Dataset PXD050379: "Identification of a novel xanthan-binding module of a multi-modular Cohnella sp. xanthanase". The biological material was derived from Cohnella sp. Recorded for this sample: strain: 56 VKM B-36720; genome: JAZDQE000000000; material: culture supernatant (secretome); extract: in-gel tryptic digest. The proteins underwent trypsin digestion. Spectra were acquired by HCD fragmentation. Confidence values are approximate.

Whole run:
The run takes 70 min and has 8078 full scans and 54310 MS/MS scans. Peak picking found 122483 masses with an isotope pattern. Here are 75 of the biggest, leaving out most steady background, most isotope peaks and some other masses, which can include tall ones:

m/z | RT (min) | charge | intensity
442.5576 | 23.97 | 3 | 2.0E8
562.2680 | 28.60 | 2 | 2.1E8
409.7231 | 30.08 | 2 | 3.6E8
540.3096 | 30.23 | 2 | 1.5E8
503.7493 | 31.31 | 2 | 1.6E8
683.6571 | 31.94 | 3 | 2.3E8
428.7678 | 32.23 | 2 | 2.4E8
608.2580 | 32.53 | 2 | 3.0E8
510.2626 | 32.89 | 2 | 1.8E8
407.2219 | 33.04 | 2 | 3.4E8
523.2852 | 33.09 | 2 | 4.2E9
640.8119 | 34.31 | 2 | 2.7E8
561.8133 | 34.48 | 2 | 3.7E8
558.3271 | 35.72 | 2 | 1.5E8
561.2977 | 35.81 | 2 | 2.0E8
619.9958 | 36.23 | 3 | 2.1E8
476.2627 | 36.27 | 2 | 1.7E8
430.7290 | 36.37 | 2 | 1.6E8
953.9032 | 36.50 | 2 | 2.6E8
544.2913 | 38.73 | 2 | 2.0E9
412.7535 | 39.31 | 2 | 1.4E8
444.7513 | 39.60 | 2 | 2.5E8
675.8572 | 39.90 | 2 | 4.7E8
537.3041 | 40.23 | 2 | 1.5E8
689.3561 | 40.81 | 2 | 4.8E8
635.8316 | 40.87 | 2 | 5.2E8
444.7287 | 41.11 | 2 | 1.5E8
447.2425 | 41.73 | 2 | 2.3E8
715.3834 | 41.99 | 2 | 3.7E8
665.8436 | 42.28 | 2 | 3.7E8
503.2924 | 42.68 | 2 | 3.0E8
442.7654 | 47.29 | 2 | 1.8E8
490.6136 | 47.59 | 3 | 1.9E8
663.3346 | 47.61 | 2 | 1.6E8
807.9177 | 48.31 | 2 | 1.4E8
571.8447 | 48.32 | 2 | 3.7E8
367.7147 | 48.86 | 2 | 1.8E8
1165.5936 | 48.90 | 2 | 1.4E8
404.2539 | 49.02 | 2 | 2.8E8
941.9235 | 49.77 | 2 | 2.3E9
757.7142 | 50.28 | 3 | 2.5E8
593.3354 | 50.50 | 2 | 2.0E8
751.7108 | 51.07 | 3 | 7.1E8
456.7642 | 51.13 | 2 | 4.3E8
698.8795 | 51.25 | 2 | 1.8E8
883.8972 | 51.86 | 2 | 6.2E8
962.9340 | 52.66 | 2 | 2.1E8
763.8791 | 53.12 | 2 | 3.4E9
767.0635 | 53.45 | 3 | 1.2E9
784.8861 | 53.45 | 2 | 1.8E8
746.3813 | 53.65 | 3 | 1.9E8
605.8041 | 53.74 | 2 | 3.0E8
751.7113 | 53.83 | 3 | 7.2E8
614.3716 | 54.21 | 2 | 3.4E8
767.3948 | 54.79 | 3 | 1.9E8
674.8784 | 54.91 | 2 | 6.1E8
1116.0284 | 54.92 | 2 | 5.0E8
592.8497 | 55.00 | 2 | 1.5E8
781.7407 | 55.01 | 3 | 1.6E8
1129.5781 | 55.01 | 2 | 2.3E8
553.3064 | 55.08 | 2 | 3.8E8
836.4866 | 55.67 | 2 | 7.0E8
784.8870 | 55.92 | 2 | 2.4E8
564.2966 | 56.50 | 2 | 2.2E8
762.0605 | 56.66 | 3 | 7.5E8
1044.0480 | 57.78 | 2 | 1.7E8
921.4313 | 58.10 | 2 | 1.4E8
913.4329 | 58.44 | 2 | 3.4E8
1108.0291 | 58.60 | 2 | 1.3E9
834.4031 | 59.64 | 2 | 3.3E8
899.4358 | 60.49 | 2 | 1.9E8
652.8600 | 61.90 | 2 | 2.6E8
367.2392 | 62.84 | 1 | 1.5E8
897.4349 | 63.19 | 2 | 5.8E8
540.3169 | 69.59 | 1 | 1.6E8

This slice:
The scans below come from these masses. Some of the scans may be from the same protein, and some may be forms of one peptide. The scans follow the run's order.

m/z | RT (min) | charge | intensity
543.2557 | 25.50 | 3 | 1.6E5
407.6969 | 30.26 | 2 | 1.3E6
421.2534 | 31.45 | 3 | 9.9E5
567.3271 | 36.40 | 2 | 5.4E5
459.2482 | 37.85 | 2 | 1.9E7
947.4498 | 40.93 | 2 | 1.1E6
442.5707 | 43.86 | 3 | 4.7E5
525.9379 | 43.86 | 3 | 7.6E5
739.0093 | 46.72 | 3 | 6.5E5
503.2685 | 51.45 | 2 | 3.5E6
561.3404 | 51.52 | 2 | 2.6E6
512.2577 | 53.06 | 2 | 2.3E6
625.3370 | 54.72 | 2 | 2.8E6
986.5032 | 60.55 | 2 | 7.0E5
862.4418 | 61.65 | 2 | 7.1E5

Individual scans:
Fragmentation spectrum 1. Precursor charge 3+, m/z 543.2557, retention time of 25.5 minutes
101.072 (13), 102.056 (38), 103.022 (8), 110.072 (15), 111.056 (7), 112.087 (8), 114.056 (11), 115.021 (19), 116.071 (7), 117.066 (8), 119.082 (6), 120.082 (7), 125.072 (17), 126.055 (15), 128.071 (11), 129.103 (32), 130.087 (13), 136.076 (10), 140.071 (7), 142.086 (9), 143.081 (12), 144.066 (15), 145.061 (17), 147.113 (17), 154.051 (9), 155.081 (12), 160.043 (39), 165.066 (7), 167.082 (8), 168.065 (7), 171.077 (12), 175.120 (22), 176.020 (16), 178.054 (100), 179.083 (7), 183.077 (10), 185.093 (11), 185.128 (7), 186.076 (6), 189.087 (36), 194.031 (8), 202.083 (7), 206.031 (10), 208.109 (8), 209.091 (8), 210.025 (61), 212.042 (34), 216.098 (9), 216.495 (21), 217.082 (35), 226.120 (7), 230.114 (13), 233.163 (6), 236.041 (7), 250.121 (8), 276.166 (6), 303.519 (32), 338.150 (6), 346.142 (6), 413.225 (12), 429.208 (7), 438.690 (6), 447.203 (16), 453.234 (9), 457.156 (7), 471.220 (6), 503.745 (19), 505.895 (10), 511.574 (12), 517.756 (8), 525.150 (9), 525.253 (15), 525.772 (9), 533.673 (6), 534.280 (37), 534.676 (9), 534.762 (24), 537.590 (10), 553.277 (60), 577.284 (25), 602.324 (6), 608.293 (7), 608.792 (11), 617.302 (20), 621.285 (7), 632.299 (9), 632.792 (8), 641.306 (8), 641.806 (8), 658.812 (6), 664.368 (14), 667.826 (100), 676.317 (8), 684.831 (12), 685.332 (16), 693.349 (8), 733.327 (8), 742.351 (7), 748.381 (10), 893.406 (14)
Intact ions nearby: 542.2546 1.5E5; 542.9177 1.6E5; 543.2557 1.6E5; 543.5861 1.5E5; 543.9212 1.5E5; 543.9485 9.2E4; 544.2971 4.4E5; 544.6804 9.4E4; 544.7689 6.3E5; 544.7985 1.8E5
Match: GSNSQFLNNHDHTR via the M+1 peak
How sure: 90%
From: Alpha-glucosidase (KB449_10505, A0ABT6TEX4, Cohnella hashimotonis)
Peaks accounted for:
y(9)++: 577.28
y(1): 175.12
y(8)++: 503.75
b(2): 145.06
y(7)++: 447.20
y(11)++ isotope: 685.33
immonium H: 110.07
y(7): 893.41
immonium Q: 101.07
y(11)++: 684.83
y(3): 413.23
y(10)-H2O++: 632.30
y(10)-NH3++: 632.79
a(2): 117.07
y(10)++ isotope: 641.81
y(12)-NH3++: 733.33
y(10)++: 641.31
immonium R-NH3: 112.09
y(11)-NH3++: 676.32
immonium F: 120.08
b(4): 346.14
y(2): 276.17
y(7)-NH3++: 438.69

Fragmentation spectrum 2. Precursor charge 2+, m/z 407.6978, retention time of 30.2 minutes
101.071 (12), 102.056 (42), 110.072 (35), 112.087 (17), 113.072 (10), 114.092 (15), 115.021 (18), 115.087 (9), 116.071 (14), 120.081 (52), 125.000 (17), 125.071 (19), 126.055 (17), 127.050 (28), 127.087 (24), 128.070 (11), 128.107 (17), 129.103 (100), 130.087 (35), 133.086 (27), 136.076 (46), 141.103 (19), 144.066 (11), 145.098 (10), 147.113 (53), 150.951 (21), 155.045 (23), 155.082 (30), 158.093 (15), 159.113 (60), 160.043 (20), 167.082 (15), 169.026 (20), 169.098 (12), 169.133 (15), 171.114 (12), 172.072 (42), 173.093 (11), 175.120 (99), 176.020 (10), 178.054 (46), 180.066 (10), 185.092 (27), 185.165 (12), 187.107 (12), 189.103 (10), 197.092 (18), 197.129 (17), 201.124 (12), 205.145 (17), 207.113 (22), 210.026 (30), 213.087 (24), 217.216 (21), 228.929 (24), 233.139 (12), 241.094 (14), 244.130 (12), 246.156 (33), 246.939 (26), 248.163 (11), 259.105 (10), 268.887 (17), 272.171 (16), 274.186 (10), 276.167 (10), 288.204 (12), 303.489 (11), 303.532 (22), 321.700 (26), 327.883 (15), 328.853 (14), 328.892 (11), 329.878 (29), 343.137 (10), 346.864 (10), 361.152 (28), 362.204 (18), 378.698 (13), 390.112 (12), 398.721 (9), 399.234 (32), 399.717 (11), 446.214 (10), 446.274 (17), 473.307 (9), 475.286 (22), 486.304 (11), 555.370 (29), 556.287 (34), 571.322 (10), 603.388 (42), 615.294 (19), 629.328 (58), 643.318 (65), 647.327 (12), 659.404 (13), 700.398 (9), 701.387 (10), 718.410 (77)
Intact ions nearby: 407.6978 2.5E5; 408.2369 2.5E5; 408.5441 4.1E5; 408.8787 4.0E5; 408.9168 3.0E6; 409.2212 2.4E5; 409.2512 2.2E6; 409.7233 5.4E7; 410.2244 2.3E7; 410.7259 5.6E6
Match: no confident match

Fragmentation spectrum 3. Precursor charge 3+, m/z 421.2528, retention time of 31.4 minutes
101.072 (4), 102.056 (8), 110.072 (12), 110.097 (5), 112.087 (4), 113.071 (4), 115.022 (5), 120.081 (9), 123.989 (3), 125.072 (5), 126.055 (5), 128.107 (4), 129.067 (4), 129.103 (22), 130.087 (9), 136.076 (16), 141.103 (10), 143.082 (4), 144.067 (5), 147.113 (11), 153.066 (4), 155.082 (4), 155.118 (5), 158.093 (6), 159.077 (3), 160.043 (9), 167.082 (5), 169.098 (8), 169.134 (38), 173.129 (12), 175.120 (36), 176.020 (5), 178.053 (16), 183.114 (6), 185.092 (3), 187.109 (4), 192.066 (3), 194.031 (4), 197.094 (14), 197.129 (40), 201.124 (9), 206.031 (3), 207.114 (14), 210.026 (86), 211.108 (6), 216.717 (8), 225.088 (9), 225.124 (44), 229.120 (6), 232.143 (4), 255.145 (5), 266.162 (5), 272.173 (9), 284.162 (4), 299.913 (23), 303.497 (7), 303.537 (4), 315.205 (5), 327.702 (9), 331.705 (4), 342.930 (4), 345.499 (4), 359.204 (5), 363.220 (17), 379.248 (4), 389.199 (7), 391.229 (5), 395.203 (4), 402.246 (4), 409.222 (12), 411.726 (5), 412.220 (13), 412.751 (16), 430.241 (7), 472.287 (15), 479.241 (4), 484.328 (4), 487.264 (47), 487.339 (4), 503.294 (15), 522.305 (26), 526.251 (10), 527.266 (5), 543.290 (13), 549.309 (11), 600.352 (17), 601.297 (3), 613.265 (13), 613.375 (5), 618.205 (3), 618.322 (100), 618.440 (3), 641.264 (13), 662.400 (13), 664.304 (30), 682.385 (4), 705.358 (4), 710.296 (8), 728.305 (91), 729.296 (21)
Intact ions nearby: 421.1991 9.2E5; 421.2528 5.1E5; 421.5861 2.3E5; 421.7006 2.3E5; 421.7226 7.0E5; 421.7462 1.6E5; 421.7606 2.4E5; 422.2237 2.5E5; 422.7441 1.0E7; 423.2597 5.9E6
Match: KHPSVLLGASPR
How sure: 99%
From: MoxR family ATPase (KB449_17210, A0ABT6TLA7, Cohnella hashimotonis)
Peaks accounted for:
y(5): 487.26
y(1): 175.12
y(6): 600.35
b(3): 363.22
y(4)-NH3++: 207.11
b(6): 662.40
immonium H: 110.07
b(5): 549.31
y(2): 272.17
y(4): 430.24
y(1)-NH3: 158.09
y(3): 359.20
y(2)-NH3: 255.15
b(2)-NH3++: 125.07
b(2): 266.16
immonium R-NH3: 112.09
b(6)++: 331.71

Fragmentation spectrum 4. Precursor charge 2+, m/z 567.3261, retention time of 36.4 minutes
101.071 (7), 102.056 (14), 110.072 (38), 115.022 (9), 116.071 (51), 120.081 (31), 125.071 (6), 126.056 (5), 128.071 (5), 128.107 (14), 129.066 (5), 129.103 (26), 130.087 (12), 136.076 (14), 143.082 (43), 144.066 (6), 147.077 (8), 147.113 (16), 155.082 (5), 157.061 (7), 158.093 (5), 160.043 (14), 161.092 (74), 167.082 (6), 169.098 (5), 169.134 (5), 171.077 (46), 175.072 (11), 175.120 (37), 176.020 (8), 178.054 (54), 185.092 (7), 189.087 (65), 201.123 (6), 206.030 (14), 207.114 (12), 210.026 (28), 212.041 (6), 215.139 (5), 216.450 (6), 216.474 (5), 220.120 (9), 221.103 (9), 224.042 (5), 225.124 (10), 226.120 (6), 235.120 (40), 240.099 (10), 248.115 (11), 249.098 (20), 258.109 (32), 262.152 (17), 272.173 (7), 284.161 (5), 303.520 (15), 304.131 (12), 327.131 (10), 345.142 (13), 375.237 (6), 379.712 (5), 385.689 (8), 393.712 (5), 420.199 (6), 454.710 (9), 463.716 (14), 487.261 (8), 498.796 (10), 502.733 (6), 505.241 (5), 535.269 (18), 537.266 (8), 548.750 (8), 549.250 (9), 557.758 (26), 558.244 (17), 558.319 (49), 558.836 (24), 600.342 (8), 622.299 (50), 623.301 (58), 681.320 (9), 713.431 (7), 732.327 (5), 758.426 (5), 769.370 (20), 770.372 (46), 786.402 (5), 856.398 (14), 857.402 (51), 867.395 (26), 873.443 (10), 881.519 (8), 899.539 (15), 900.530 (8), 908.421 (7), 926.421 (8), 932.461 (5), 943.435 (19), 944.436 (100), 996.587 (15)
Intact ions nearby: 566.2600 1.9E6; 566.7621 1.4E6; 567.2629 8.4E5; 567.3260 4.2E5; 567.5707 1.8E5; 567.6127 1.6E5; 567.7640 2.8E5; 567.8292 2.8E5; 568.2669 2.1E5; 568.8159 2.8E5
Against scan 3, this peptide measures about 128.10 Da lighter. The peaks in common include that scan's y(1), y(2), y(5) and y(6). Moved by the same mass: that scan's b(3) to 235.12 (b(2) here).
Match: HPSVLLGASPR
How sure: 90%
From: MoxR family ATPase (KB449_17210, A0ABT6TLA7, Cohnella hashimotonis)
Peaks accounted for:
precursor-H2O++: 558.32
b(2): 235.12
immonium H: 110.07
y(1): 175.12
y(10): 996.59
y(9): 899.54
y(10)++: 498.80
y(6): 600.34
y(9)-H2O: 881.52
y(5): 487.26
y(7): 713.43
y(2): 272.17
y(1)-NH3: 158.09

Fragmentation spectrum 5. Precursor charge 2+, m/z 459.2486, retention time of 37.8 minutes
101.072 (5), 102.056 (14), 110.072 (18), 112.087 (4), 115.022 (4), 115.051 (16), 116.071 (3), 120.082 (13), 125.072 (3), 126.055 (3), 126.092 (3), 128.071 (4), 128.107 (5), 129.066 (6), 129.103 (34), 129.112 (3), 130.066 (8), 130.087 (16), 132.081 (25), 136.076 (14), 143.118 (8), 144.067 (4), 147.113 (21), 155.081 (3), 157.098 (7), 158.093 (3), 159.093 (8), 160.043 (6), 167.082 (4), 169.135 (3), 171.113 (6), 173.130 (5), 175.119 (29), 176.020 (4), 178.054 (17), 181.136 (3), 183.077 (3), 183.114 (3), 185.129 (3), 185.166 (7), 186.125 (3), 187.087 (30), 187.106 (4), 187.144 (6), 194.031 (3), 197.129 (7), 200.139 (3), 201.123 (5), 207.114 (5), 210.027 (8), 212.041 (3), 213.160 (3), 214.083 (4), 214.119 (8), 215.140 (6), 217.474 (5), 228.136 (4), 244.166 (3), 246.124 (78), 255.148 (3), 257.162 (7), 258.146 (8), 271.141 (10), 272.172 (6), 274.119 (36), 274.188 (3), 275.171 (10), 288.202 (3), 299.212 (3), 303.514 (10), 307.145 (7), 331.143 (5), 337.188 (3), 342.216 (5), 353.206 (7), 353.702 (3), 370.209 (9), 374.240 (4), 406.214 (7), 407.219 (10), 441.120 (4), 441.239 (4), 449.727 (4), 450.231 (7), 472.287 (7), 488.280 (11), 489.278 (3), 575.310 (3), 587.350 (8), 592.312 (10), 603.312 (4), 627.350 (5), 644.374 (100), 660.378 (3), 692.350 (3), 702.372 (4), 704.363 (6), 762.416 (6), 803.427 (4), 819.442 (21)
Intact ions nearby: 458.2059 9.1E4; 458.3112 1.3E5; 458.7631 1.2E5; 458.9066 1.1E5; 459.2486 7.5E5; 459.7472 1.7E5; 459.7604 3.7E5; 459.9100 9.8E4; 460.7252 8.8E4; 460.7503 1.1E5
Match: SWGVNVQK
How sure: 99%
From: Large ribosomal subunit protein bL28 (rpmB, A0ABT6THX8, Cohnella hashimotonis)
Peaks accounted for:
y(6): 644.37
a(2): 246.12
b(2): 274.12
y(1)-H2O: 129.10
y(1): 147.11
y(1)-NH3: 130.09
y(4): 488.28
y(2): 275.17
GVN internal: 271.14
y(7)-NH3++: 407.22
GVNV internal: 370.21
y(2)-NH3: 258.15
y(5): 587.35
immonium W: 159.09
y(2)-H2O: 257.16
immonium Q: 101.07
y(6)-NH3: 627.35
b(3): 331.14
y(3): 374.24

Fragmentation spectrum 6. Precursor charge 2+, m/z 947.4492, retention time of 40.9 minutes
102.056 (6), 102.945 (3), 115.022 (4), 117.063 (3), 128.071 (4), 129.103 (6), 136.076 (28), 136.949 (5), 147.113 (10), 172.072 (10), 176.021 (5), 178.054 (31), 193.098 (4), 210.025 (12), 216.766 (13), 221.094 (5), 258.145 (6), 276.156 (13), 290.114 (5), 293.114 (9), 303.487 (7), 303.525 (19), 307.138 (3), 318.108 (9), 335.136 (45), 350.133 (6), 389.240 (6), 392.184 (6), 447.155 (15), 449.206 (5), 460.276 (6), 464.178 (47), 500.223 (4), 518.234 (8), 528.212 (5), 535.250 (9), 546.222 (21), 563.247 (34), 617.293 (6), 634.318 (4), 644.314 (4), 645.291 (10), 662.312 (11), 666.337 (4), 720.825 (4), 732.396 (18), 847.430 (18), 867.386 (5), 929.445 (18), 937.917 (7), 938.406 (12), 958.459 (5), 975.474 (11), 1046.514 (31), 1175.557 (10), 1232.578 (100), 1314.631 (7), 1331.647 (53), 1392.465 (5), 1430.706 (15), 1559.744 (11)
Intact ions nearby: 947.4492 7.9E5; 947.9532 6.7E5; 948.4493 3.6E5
Match: NGYEVVGEAQDGSQAIEK
How sure: 99%
From: Response regulator (KB449_14630, A0ABT6TIR5, Cohnella hashimotonis)
Peaks accounted for:
y(12): 1232.58
y(13): 1331.65
b(4): 464.18
b(3): 335.14
b(5): 563.25
y(10): 1046.51
immonium Y: 136.08
b(5)-NH3: 546.22
y(7): 732.40
y(14): 1430.71
b(4)-NH3: 447.16
y(2): 276.16
y(9): 975.47
b(6): 662.31
b(2): 172.07
y(11): 1175.56
b(6)-NH3: 645.29
y(1): 147.11
b(3)-NH3: 318.11
a(5): 535.25
YE internal: 293.11
y(13)-NH3: 1314.63
y(4): 460.28
y(3): 389.24
immonium E: 102.06
YEV internal: 392.18
y(1)-H2O: 129.10
GYE internal: 350.13
y(2)-H2O: 258.15
GY internal: 221.09
GYEV internal: 449.21
a(6): 634.32
GY-CO internal: 193.10
a(3): 307.14

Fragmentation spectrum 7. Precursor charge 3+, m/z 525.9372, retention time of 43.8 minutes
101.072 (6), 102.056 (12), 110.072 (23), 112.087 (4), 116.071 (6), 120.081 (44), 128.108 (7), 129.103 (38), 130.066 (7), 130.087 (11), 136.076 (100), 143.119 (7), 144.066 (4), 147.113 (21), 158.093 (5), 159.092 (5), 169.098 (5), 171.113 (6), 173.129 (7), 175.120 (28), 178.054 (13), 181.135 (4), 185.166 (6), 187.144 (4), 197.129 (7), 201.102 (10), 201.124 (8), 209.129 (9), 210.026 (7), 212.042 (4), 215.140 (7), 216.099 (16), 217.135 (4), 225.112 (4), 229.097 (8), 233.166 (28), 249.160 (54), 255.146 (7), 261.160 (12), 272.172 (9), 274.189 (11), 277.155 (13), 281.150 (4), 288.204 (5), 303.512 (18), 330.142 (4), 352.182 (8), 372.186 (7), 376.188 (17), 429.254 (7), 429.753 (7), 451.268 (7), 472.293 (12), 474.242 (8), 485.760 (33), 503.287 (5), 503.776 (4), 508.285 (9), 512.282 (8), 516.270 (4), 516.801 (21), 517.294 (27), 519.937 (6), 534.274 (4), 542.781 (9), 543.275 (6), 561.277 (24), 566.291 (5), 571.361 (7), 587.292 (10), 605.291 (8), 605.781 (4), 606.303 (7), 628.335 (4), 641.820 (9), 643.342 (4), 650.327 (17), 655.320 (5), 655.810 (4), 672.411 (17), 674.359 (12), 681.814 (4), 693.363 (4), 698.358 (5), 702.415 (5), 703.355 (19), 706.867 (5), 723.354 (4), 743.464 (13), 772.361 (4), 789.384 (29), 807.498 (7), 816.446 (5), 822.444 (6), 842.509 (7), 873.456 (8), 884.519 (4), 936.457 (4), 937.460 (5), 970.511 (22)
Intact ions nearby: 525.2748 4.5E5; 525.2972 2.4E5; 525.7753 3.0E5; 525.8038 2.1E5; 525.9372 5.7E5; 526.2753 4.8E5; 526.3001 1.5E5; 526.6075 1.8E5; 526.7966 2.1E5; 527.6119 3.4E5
Match: YLTNNPGLHDYLR
How sure: 99%
From: Alpha-glucosidase (KB449_10505, A0ABT6TEX4, Cohnella hashimotonis)
Peaks accounted for:
immonium Y: 136.08
a(2): 249.16
y(8)++: 485.76
y(1): 175.12
immonium H: 110.07
y(8): 970.51
y(11)++: 650.33
b(2): 277.16
y(11)-NH3++: 641.82
y(9)++: 542.78
y(5)++: 352.18
b(8): 873.46
b(4)-H2O: 474.24
y(3): 451.27
precursor-H2O+++: 519.94
y(6): 816.45
y(12)-NH3++: 698.36
y(2): 288.20
y(12)++: 706.87
y(4): 566.29
y(1)-NH3: 158.09
TNN internal: 330.14
y(9)-NH3++: 534.27
immonium R-NH3: 112.09

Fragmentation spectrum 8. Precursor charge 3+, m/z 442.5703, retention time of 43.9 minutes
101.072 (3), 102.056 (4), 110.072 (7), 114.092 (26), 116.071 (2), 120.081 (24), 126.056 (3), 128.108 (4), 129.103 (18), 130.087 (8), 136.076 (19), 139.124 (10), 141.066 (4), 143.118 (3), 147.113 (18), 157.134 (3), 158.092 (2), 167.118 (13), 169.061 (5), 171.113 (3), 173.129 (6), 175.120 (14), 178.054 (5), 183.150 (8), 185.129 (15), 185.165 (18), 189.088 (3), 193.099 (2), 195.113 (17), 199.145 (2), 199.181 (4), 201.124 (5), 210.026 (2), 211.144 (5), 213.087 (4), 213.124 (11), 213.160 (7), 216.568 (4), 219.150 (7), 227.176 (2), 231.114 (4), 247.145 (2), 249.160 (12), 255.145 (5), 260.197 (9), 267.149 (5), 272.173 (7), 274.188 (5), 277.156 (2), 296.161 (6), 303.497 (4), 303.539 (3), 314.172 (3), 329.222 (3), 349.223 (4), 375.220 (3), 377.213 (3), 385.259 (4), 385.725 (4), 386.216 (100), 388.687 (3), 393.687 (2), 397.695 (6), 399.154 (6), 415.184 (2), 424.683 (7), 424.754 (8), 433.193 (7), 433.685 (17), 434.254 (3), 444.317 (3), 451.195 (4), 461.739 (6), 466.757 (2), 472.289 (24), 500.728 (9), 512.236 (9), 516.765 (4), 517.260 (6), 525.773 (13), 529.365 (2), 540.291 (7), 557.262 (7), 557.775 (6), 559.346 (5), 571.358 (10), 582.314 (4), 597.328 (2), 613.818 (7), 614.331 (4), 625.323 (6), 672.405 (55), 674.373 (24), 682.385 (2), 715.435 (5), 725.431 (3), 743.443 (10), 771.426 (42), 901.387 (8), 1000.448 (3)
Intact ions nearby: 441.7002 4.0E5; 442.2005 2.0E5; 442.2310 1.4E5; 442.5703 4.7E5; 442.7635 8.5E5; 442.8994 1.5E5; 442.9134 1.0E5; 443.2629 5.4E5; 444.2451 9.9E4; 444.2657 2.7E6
Match: VLIVDDHEMVR
How sure: 85%
Not ruled out: VLLVDDHEMVR [5%]
Leucine and isoleucine cannot be told apart here.
From: Response regulator transcription factor (KB449_06855, A0ABT6TCW5, Cohnella hashimotonis)
Fragments explained for the leading candidate:
a(2): 185.17
y(1): 175.12
y(8)++: 500.73
y(7): 901.39
b(2): 213.16
y(9)++: 557.26
immonium H: 110.07
y(10)++: 613.82
y(2): 274.19
immonium E: 102.06
y(7)++: 451.20
y(8): 1000.45
y(6)++: 393.69
y(1)-NH3: 158.09

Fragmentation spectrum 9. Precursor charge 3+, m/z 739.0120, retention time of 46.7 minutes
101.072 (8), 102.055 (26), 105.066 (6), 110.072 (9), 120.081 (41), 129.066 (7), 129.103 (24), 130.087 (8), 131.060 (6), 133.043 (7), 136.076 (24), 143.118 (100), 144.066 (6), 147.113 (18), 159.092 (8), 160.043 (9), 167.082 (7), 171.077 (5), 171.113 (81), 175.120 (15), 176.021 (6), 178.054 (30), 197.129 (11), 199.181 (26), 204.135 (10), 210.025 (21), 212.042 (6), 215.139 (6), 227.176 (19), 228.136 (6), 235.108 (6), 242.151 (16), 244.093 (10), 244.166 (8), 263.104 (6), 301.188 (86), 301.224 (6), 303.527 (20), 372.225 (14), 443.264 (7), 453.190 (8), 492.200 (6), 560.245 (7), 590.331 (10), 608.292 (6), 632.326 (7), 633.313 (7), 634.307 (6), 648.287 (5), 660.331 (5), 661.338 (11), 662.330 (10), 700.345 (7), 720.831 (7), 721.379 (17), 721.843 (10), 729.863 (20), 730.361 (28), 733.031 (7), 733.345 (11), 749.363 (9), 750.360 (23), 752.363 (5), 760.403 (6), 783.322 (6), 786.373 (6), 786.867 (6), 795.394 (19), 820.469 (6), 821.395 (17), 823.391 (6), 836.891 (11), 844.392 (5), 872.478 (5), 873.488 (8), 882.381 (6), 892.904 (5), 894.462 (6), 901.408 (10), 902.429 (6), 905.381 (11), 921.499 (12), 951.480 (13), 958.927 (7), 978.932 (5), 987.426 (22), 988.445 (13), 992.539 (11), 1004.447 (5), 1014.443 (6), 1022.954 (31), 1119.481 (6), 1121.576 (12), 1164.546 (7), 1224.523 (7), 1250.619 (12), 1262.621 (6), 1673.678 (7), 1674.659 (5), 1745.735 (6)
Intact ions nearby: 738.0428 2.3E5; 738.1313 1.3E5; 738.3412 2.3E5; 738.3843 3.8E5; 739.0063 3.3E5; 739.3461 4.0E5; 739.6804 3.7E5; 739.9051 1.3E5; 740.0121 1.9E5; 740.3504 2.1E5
Match: GLAGDETDGHVDNIAC[Carbamidomethyl]FAAPGK
How sure: 99%
From: Putative agmatine deiminase (aguA, A0ABT6TQ00, Cohnella hashimotonis)
Peaks accounted for:
a(2): 143.12
y(3): 301.19
b(2): 171.11
immonium F: 120.08
y(20)++: 1022.95
immonium E: 102.06
y(1)-H2O: 129.10
y(7): 750.36
y(19)++: 987.43
y(1): 147.11
y(8): 821.40
b(3): 242.15
y(4): 372.23
y(16)++: 836.89
b(15)++: 733.35
y(17)++: 901.41
y(6): 590.33
y(2): 204.14
AGD internal: 244.09
immonium H: 110.07
y(1)-NH3: 130.09
AG-CO internal: 101.07
AG internal: 129.07
immonium C(cam): 133.04
y(5): 443.26
y(18)++: 958.93
y(13)++: 700.35
y(20)-NH3++: 1014.44
y(12): 1262.62
y(15)++ isotope: 786.87
NI internal: 228.14
y(15)++: 786.37
y(19)-NH3++: 978.93
y(17)-NH3++: 892.90

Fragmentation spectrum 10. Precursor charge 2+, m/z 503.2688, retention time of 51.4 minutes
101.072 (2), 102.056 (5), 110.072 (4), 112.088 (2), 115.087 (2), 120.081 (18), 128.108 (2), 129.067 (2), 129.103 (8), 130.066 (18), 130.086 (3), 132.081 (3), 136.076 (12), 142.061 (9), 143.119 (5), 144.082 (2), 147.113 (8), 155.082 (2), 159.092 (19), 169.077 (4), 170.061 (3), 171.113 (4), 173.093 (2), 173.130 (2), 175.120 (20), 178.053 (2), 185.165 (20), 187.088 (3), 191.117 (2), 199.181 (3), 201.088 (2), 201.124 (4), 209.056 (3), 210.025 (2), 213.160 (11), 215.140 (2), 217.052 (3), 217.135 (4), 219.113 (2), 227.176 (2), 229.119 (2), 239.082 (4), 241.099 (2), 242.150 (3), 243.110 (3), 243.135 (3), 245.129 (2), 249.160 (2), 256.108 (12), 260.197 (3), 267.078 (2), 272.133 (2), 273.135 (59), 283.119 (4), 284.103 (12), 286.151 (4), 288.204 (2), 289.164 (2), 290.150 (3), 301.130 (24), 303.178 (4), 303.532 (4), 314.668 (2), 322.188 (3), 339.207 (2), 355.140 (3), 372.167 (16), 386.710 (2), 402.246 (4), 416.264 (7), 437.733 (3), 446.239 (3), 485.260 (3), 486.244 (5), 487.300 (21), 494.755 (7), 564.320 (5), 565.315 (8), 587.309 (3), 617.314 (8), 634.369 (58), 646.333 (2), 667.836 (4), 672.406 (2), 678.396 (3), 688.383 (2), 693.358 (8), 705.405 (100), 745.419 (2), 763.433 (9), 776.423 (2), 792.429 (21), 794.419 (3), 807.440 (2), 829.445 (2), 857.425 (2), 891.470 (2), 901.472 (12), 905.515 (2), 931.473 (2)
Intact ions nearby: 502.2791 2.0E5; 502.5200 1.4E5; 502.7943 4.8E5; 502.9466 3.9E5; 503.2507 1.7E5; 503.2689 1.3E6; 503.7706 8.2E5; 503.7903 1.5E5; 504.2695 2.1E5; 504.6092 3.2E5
Match: NWAFALQR
How sure: 99%
From: Succinate dehydrogenase cytochrome b558 subunit (KB449_05215, A0ABT6TEF5, Cohnella hashimotonis)
Peaks accounted for:
y(6): 705.41
a(2): 273.14
y(5): 634.37
b(2): 301.13
y(4): 487.30
y(1): 175.12
immonium W: 159.09
immonium F: 120.08
b(3): 372.17
b(2)-NH3: 284.10
y(3): 416.26
precursor-NH3++: 494.76
y(2): 303.18
b(2)-H2O: 283.12
y(2)-NH3: 286.15
LQ internal: 242.15
b(3)-NH3: 355.14
AFA internal: 290.15
y(7)-NH3++: 437.73
immonium Q: 101.07
AF internal: 219.11
immonium R-NH3: 112.09
y(6)-NH3: 688.38
AF-CO internal: 191.12

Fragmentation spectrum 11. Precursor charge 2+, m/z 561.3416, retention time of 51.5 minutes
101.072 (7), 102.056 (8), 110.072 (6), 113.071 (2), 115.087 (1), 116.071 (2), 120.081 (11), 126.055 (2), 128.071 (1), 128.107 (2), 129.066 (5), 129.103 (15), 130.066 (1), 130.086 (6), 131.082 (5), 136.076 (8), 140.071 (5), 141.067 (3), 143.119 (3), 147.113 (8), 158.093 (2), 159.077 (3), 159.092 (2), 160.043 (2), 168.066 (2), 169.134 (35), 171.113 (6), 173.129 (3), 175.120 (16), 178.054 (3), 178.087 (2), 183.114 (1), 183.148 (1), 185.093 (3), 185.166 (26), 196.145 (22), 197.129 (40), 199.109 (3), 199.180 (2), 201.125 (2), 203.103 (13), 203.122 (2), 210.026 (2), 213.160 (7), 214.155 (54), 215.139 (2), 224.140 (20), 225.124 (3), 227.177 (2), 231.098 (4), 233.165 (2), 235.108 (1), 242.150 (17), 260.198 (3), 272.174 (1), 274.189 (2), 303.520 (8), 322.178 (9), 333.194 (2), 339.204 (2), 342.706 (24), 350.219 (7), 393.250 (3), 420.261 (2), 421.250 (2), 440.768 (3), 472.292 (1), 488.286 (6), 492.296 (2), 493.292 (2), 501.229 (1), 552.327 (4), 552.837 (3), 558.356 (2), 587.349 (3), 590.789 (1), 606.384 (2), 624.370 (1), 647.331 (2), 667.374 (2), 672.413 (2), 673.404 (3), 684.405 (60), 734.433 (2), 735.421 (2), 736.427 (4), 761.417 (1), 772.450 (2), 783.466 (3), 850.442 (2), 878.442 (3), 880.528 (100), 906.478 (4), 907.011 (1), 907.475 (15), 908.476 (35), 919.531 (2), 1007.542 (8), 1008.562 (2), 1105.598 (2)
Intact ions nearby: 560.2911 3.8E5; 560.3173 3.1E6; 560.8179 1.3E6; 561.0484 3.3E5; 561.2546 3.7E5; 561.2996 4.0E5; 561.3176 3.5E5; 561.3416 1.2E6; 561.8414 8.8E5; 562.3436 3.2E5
Match: QLPVPVALER
How sure: 99%
From: MoxR family ATPase (KB449_17210, A0ABT6TLA7, Cohnella hashimotonis)
Peaks accounted for:
y(8): 880.53
y(6): 684.41
a(2): 214.16
PV internal: 197.13
PV-CO internal: 169.13
y(6)++: 342.71
b(2)-H2O: 224.14
b(2): 242.15
y(1): 175.12
b(3)-NH3: 322.18
immonium E: 102.06
a(1): 101.07
y(4): 488.29
VA internal: 171.11
y(8)++: 440.77
y(5): 587.35
PVPV internal: 393.25
b(2)-NH3: 225.12
VA-CO internal: 143.12
b(4)-H2O: 420.26
y(6)-NH3: 667.37
b(4)-NH3: 421.25
b(3): 339.20
y(1)-NH3: 158.09

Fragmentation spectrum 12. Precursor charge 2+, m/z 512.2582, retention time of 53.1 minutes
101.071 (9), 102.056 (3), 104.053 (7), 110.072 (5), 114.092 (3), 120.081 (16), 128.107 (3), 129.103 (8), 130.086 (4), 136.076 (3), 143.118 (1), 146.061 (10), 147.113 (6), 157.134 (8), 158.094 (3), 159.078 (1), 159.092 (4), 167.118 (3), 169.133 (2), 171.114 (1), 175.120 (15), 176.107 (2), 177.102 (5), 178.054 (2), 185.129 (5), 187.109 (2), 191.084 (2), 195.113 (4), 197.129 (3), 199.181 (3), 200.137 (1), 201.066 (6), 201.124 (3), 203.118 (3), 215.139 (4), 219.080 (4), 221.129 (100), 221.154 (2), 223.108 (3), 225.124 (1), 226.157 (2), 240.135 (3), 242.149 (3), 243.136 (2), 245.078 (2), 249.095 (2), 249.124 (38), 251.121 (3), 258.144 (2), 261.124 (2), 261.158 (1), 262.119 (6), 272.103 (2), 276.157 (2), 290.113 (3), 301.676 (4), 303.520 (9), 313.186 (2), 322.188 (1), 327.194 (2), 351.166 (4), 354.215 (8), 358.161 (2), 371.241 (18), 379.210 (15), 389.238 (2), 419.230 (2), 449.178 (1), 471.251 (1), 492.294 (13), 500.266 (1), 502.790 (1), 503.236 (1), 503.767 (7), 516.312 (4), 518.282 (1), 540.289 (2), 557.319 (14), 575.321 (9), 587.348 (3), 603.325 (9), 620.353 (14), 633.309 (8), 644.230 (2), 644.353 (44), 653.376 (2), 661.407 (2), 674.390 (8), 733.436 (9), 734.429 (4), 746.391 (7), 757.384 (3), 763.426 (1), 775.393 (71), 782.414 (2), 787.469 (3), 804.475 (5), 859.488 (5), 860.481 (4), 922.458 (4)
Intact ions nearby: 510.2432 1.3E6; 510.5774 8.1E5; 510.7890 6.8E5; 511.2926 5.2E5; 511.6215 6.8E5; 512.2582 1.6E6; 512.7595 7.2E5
Match: TFMSWPVR
How sure: 99%
From: Putative agmatine deiminase (aguA, A0ABT6TQ00, Cohnella hashimotonis)
Peaks accounted for:
a(2): 221.13
y(6): 775.39
y(5): 644.35
b(2): 249.12
y(3): 371.24
immonium F: 120.08
y(1): 175.12
y(4): 557.32
y(3)-NH3: 354.22
immonium M: 104.05
MS internal: 219.08
immonium W: 159.09
y(7): 922.46
PV internal: 197.13
y(6)-H2O: 757.38
y(1)-NH3: 158.09
MS-CO internal: 191.08
y(4)-NH3: 540.29
PV-CO internal: 169.13

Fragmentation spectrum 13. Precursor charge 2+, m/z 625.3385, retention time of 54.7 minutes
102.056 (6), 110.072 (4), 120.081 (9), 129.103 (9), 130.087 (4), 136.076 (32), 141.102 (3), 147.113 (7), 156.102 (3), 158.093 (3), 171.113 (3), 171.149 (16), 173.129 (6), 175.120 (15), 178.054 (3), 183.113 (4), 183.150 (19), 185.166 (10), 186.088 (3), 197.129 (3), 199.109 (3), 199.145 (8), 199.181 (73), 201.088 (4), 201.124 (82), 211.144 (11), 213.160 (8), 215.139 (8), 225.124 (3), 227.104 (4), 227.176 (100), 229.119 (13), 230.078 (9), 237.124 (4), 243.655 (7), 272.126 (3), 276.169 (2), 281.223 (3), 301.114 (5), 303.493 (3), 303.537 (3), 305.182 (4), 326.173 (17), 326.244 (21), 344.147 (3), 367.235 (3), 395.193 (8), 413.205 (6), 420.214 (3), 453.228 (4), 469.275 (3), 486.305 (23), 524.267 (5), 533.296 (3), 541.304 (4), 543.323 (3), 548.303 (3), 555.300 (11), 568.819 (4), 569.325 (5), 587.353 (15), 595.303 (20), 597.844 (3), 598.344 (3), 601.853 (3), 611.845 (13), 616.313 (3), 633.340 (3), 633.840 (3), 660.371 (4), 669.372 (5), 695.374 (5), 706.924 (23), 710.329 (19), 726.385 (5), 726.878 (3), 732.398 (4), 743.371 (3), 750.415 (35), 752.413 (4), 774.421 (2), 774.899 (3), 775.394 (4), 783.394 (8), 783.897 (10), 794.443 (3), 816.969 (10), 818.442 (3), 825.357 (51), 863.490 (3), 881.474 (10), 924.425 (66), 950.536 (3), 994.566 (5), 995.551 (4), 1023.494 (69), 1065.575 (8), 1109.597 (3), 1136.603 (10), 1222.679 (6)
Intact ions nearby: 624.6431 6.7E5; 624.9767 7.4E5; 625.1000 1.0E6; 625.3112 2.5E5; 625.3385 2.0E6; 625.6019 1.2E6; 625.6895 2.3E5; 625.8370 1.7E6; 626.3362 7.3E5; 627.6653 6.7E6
Match: ILVVDDAAFMR
How sure: 99%
From: Response regulator (KB449_14630, A0ABT6TIR5, Cohnella hashimotonis)
Peaks accounted for:
b(2): 227.18
a(2): 199.18
y(9): 1023.49
y(8): 924.43
y(7): 825.36
b(3): 326.24
y(5): 595.30
y(6): 710.33
VV-CO internal: 171.15
y(1): 175.12
LV-CO internal: 185.17
immonium F: 120.08
LV internal: 213.16
VV internal: 199.15
y(4): 524.27
y(3): 453.23
y(1)-NH3: 158.09
Likely co-fragmented peptide: NKKEDQPIGVIPIDSIYTPITR/4 at m/z 625.10, with y(2) 276.17, y(4) 486.31, y(5) 587.35, b(6) 743.37, y(6) 750.42, y(8) 950.54, b(10) 1109.60, b(11) 1222.68

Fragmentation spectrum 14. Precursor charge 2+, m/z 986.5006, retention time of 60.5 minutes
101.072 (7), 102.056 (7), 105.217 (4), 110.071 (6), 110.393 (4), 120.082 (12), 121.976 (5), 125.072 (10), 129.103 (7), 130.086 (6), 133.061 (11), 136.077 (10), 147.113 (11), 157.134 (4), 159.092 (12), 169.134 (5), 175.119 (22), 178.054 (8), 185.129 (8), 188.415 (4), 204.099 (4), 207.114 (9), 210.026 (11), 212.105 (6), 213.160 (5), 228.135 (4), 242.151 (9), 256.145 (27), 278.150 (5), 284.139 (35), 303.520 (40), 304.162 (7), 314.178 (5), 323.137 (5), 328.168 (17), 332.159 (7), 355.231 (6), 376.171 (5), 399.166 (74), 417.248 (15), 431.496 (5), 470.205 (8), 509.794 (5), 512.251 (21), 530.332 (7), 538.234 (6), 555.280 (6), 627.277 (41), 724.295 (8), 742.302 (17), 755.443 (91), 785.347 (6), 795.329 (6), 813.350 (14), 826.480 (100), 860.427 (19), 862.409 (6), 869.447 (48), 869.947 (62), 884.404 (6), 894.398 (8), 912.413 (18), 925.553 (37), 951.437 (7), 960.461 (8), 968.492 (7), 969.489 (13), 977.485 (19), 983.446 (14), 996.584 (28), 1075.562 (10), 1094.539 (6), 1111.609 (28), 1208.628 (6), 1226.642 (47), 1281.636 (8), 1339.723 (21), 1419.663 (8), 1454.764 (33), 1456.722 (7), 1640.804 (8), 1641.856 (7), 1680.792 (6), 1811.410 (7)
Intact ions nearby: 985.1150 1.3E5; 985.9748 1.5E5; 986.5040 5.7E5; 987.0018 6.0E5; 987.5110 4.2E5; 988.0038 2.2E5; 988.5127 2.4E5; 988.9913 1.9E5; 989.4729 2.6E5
Match: YAPWDLDDAVAPQILER
How sure: 99%
From: Putative agmatine deiminase (aguA, A0ABT6TQ00, Cohnella hashimotonis)
Peaks accounted for:
y(7): 826.48
y(6): 755.44
PWD internal: 399.17
y(15)++ isotope: 869.95
y(15)++: 869.45
y(11): 1226.64
PWDLD internal: 627.28
y(8): 925.55
PW internal: 284.14
y(13): 1454.76
y(10): 1111.61
y(9): 996.58
PW-CO internal: 256.15
y(1): 175.12
PWDL internal: 512.25
y(12): 1339.72
precursor-H2O++: 977.49
y(15)-H2O++: 860.43
PWDLDD internal: 742.30
y(3): 417.25
immonium W: 159.09
immonium Y: 136.08
QI internal: 242.15
a(2): 207.11
APWD internal: 470.21
immonium Q: 101.07
y(2): 304.16
y(4): 530.33
b(3): 332.16
immonium E: 102.06
y(11)-H2O: 1208.63

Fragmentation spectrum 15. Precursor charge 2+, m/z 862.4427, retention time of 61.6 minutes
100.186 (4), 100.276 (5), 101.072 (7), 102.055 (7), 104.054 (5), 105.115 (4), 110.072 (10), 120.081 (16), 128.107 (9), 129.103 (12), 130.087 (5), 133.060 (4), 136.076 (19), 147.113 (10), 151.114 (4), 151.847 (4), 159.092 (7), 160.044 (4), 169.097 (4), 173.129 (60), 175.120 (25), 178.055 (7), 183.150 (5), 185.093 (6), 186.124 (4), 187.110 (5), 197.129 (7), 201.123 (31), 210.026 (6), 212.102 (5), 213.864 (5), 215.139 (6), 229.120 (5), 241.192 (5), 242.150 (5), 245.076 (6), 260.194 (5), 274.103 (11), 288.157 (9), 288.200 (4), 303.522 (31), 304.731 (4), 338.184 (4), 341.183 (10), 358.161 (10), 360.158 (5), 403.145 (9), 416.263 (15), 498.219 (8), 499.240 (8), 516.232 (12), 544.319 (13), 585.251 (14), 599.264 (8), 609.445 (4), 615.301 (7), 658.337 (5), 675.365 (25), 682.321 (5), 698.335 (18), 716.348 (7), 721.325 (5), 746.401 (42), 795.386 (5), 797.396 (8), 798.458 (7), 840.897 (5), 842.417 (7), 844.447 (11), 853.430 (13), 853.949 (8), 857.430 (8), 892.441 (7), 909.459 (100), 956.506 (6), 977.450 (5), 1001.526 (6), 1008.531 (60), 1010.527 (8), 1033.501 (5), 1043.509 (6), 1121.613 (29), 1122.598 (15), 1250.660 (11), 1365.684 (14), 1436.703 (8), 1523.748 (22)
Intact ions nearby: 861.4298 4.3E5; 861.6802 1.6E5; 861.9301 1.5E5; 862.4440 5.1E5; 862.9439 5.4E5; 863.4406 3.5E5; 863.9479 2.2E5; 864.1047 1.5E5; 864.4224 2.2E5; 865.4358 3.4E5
Match: TVSADELVYAMQGALR
How sure: 99%
From: Response regulator transcription factor (KB449_06855, A0ABT6TCW5, Cohnella hashimotonis)
Peaks accounted for:
y(8): 909.46
y(9): 1008.53
a(2): 173.13
y(7): 746.40
b(2): 201.12
y(10): 1121.61
y(1): 175.12
y(6): 675.37
y(14): 1523.75
immonium Y: 136.08
b(7)-H2O: 698.34
y(4): 416.26
y(12): 1365.68
b(6)-H2O: 585.25
y(5): 544.32
precursor-H2O++: 853.43
SAD internal: 274.10
y(11): 1250.66
b(4)-H2O: 341.18
DEL internal: 358.16
SADE internal: 403.15
b(3): 288.16
b(8)-H2O: 797.40
y(13): 1436.70
immonium E: 102.06
y(8)-NH3: 892.44
b(7): 716.35
immonium Q: 101.07
DE internal: 245.08
y(6)-NH3: 658.34
immonium M: 104.05
VS internal: 187.11
GAL internal: 242.15
VS-H2O internal: 169.10
y(2): 288.20

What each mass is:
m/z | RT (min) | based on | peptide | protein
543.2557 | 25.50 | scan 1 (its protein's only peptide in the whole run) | GSNSQFLNNHDHTR via the M+1 peak | Alpha-glucosidase (A0ABT6TEX4) (rests on one peptide)
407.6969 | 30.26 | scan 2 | unassigned | -
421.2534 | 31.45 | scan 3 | KHPSVLLGASPR | MoxR family ATPase (A0ABT6TLA7)
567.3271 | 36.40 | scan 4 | HPSVLLGASPR | MoxR family ATPase (A0ABT6TLA7)
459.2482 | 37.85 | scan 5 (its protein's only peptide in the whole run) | SWGVNVQK | rpmB (rests on one peptide)
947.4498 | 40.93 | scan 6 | NGYEVVGEAQDGSQAIEK | Response regulator (A0ABT6TIR5)
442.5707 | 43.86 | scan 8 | VLIVDDHEMVR | Response regulator transcription factor (A0ABT6TCW5)
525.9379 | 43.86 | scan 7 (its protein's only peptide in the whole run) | YLTNNPGLHDYLR | Alpha-glucosidase (A0ABT6TEX4) (rests on one peptide)
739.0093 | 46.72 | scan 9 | GLAGDETDGHVDNIAC[Carbamidomethyl]FAAPGK | aguA
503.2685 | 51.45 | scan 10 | NWAFALQR | Succinate dehydrogenase cytochrome b558 subunit (A0ABT6TEF5)
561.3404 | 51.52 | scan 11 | QLPVPVALER | MoxR family ATPase (A0ABT6TLA7)
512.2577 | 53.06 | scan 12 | TFMSWPVR | aguA
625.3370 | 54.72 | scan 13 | ILVVDDAAFMR | Response regulator (A0ABT6TIR5)
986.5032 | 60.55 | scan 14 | YAPWDLDDAVAPQILER | aguA
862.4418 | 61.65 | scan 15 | TVSADELVYAMQGALR | Response regulator transcription factor (A0ABT6TCW5)

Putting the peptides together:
- Scans 1 and 7: 2 peptides of Alpha-glucosidase (KB449_10505, A0ABT6TEX4, Cohnella hashimotonis). These scans cover residues 221-233 and 305-318 of its 547 residues.
- Scans 3, 4 and 11: 3 peptides of MoxR family ATPase (KB449_17210, A0ABT6TLA7, Cohnella hashimotonis). These scans cover residues 236-247 and 308-317 of its 317 residues.
- Scans 6 and 13: 2 peptides of Response regulator (KB449_14630, A0ABT6TIR5, Cohnella hashimotonis). These scans cover residues 5-15 and 25-42 of its 120 residues.
- Scans 8 and 15: 2 peptides of Response regulator transcription factor (KB449_06855, A0ABT6TCW5, Cohnella hashimotonis). These scans cover residues 13-23 and 119-134 of its 225 residues.
- Scans 9, 12 and 14: 3 peptides of Putative agmatine deiminase (aguA, A0ABT6TQ00, Cohnella hashimotonis). These scans cover residues 20-27, 118-134 and 199-220 of its 342 residues.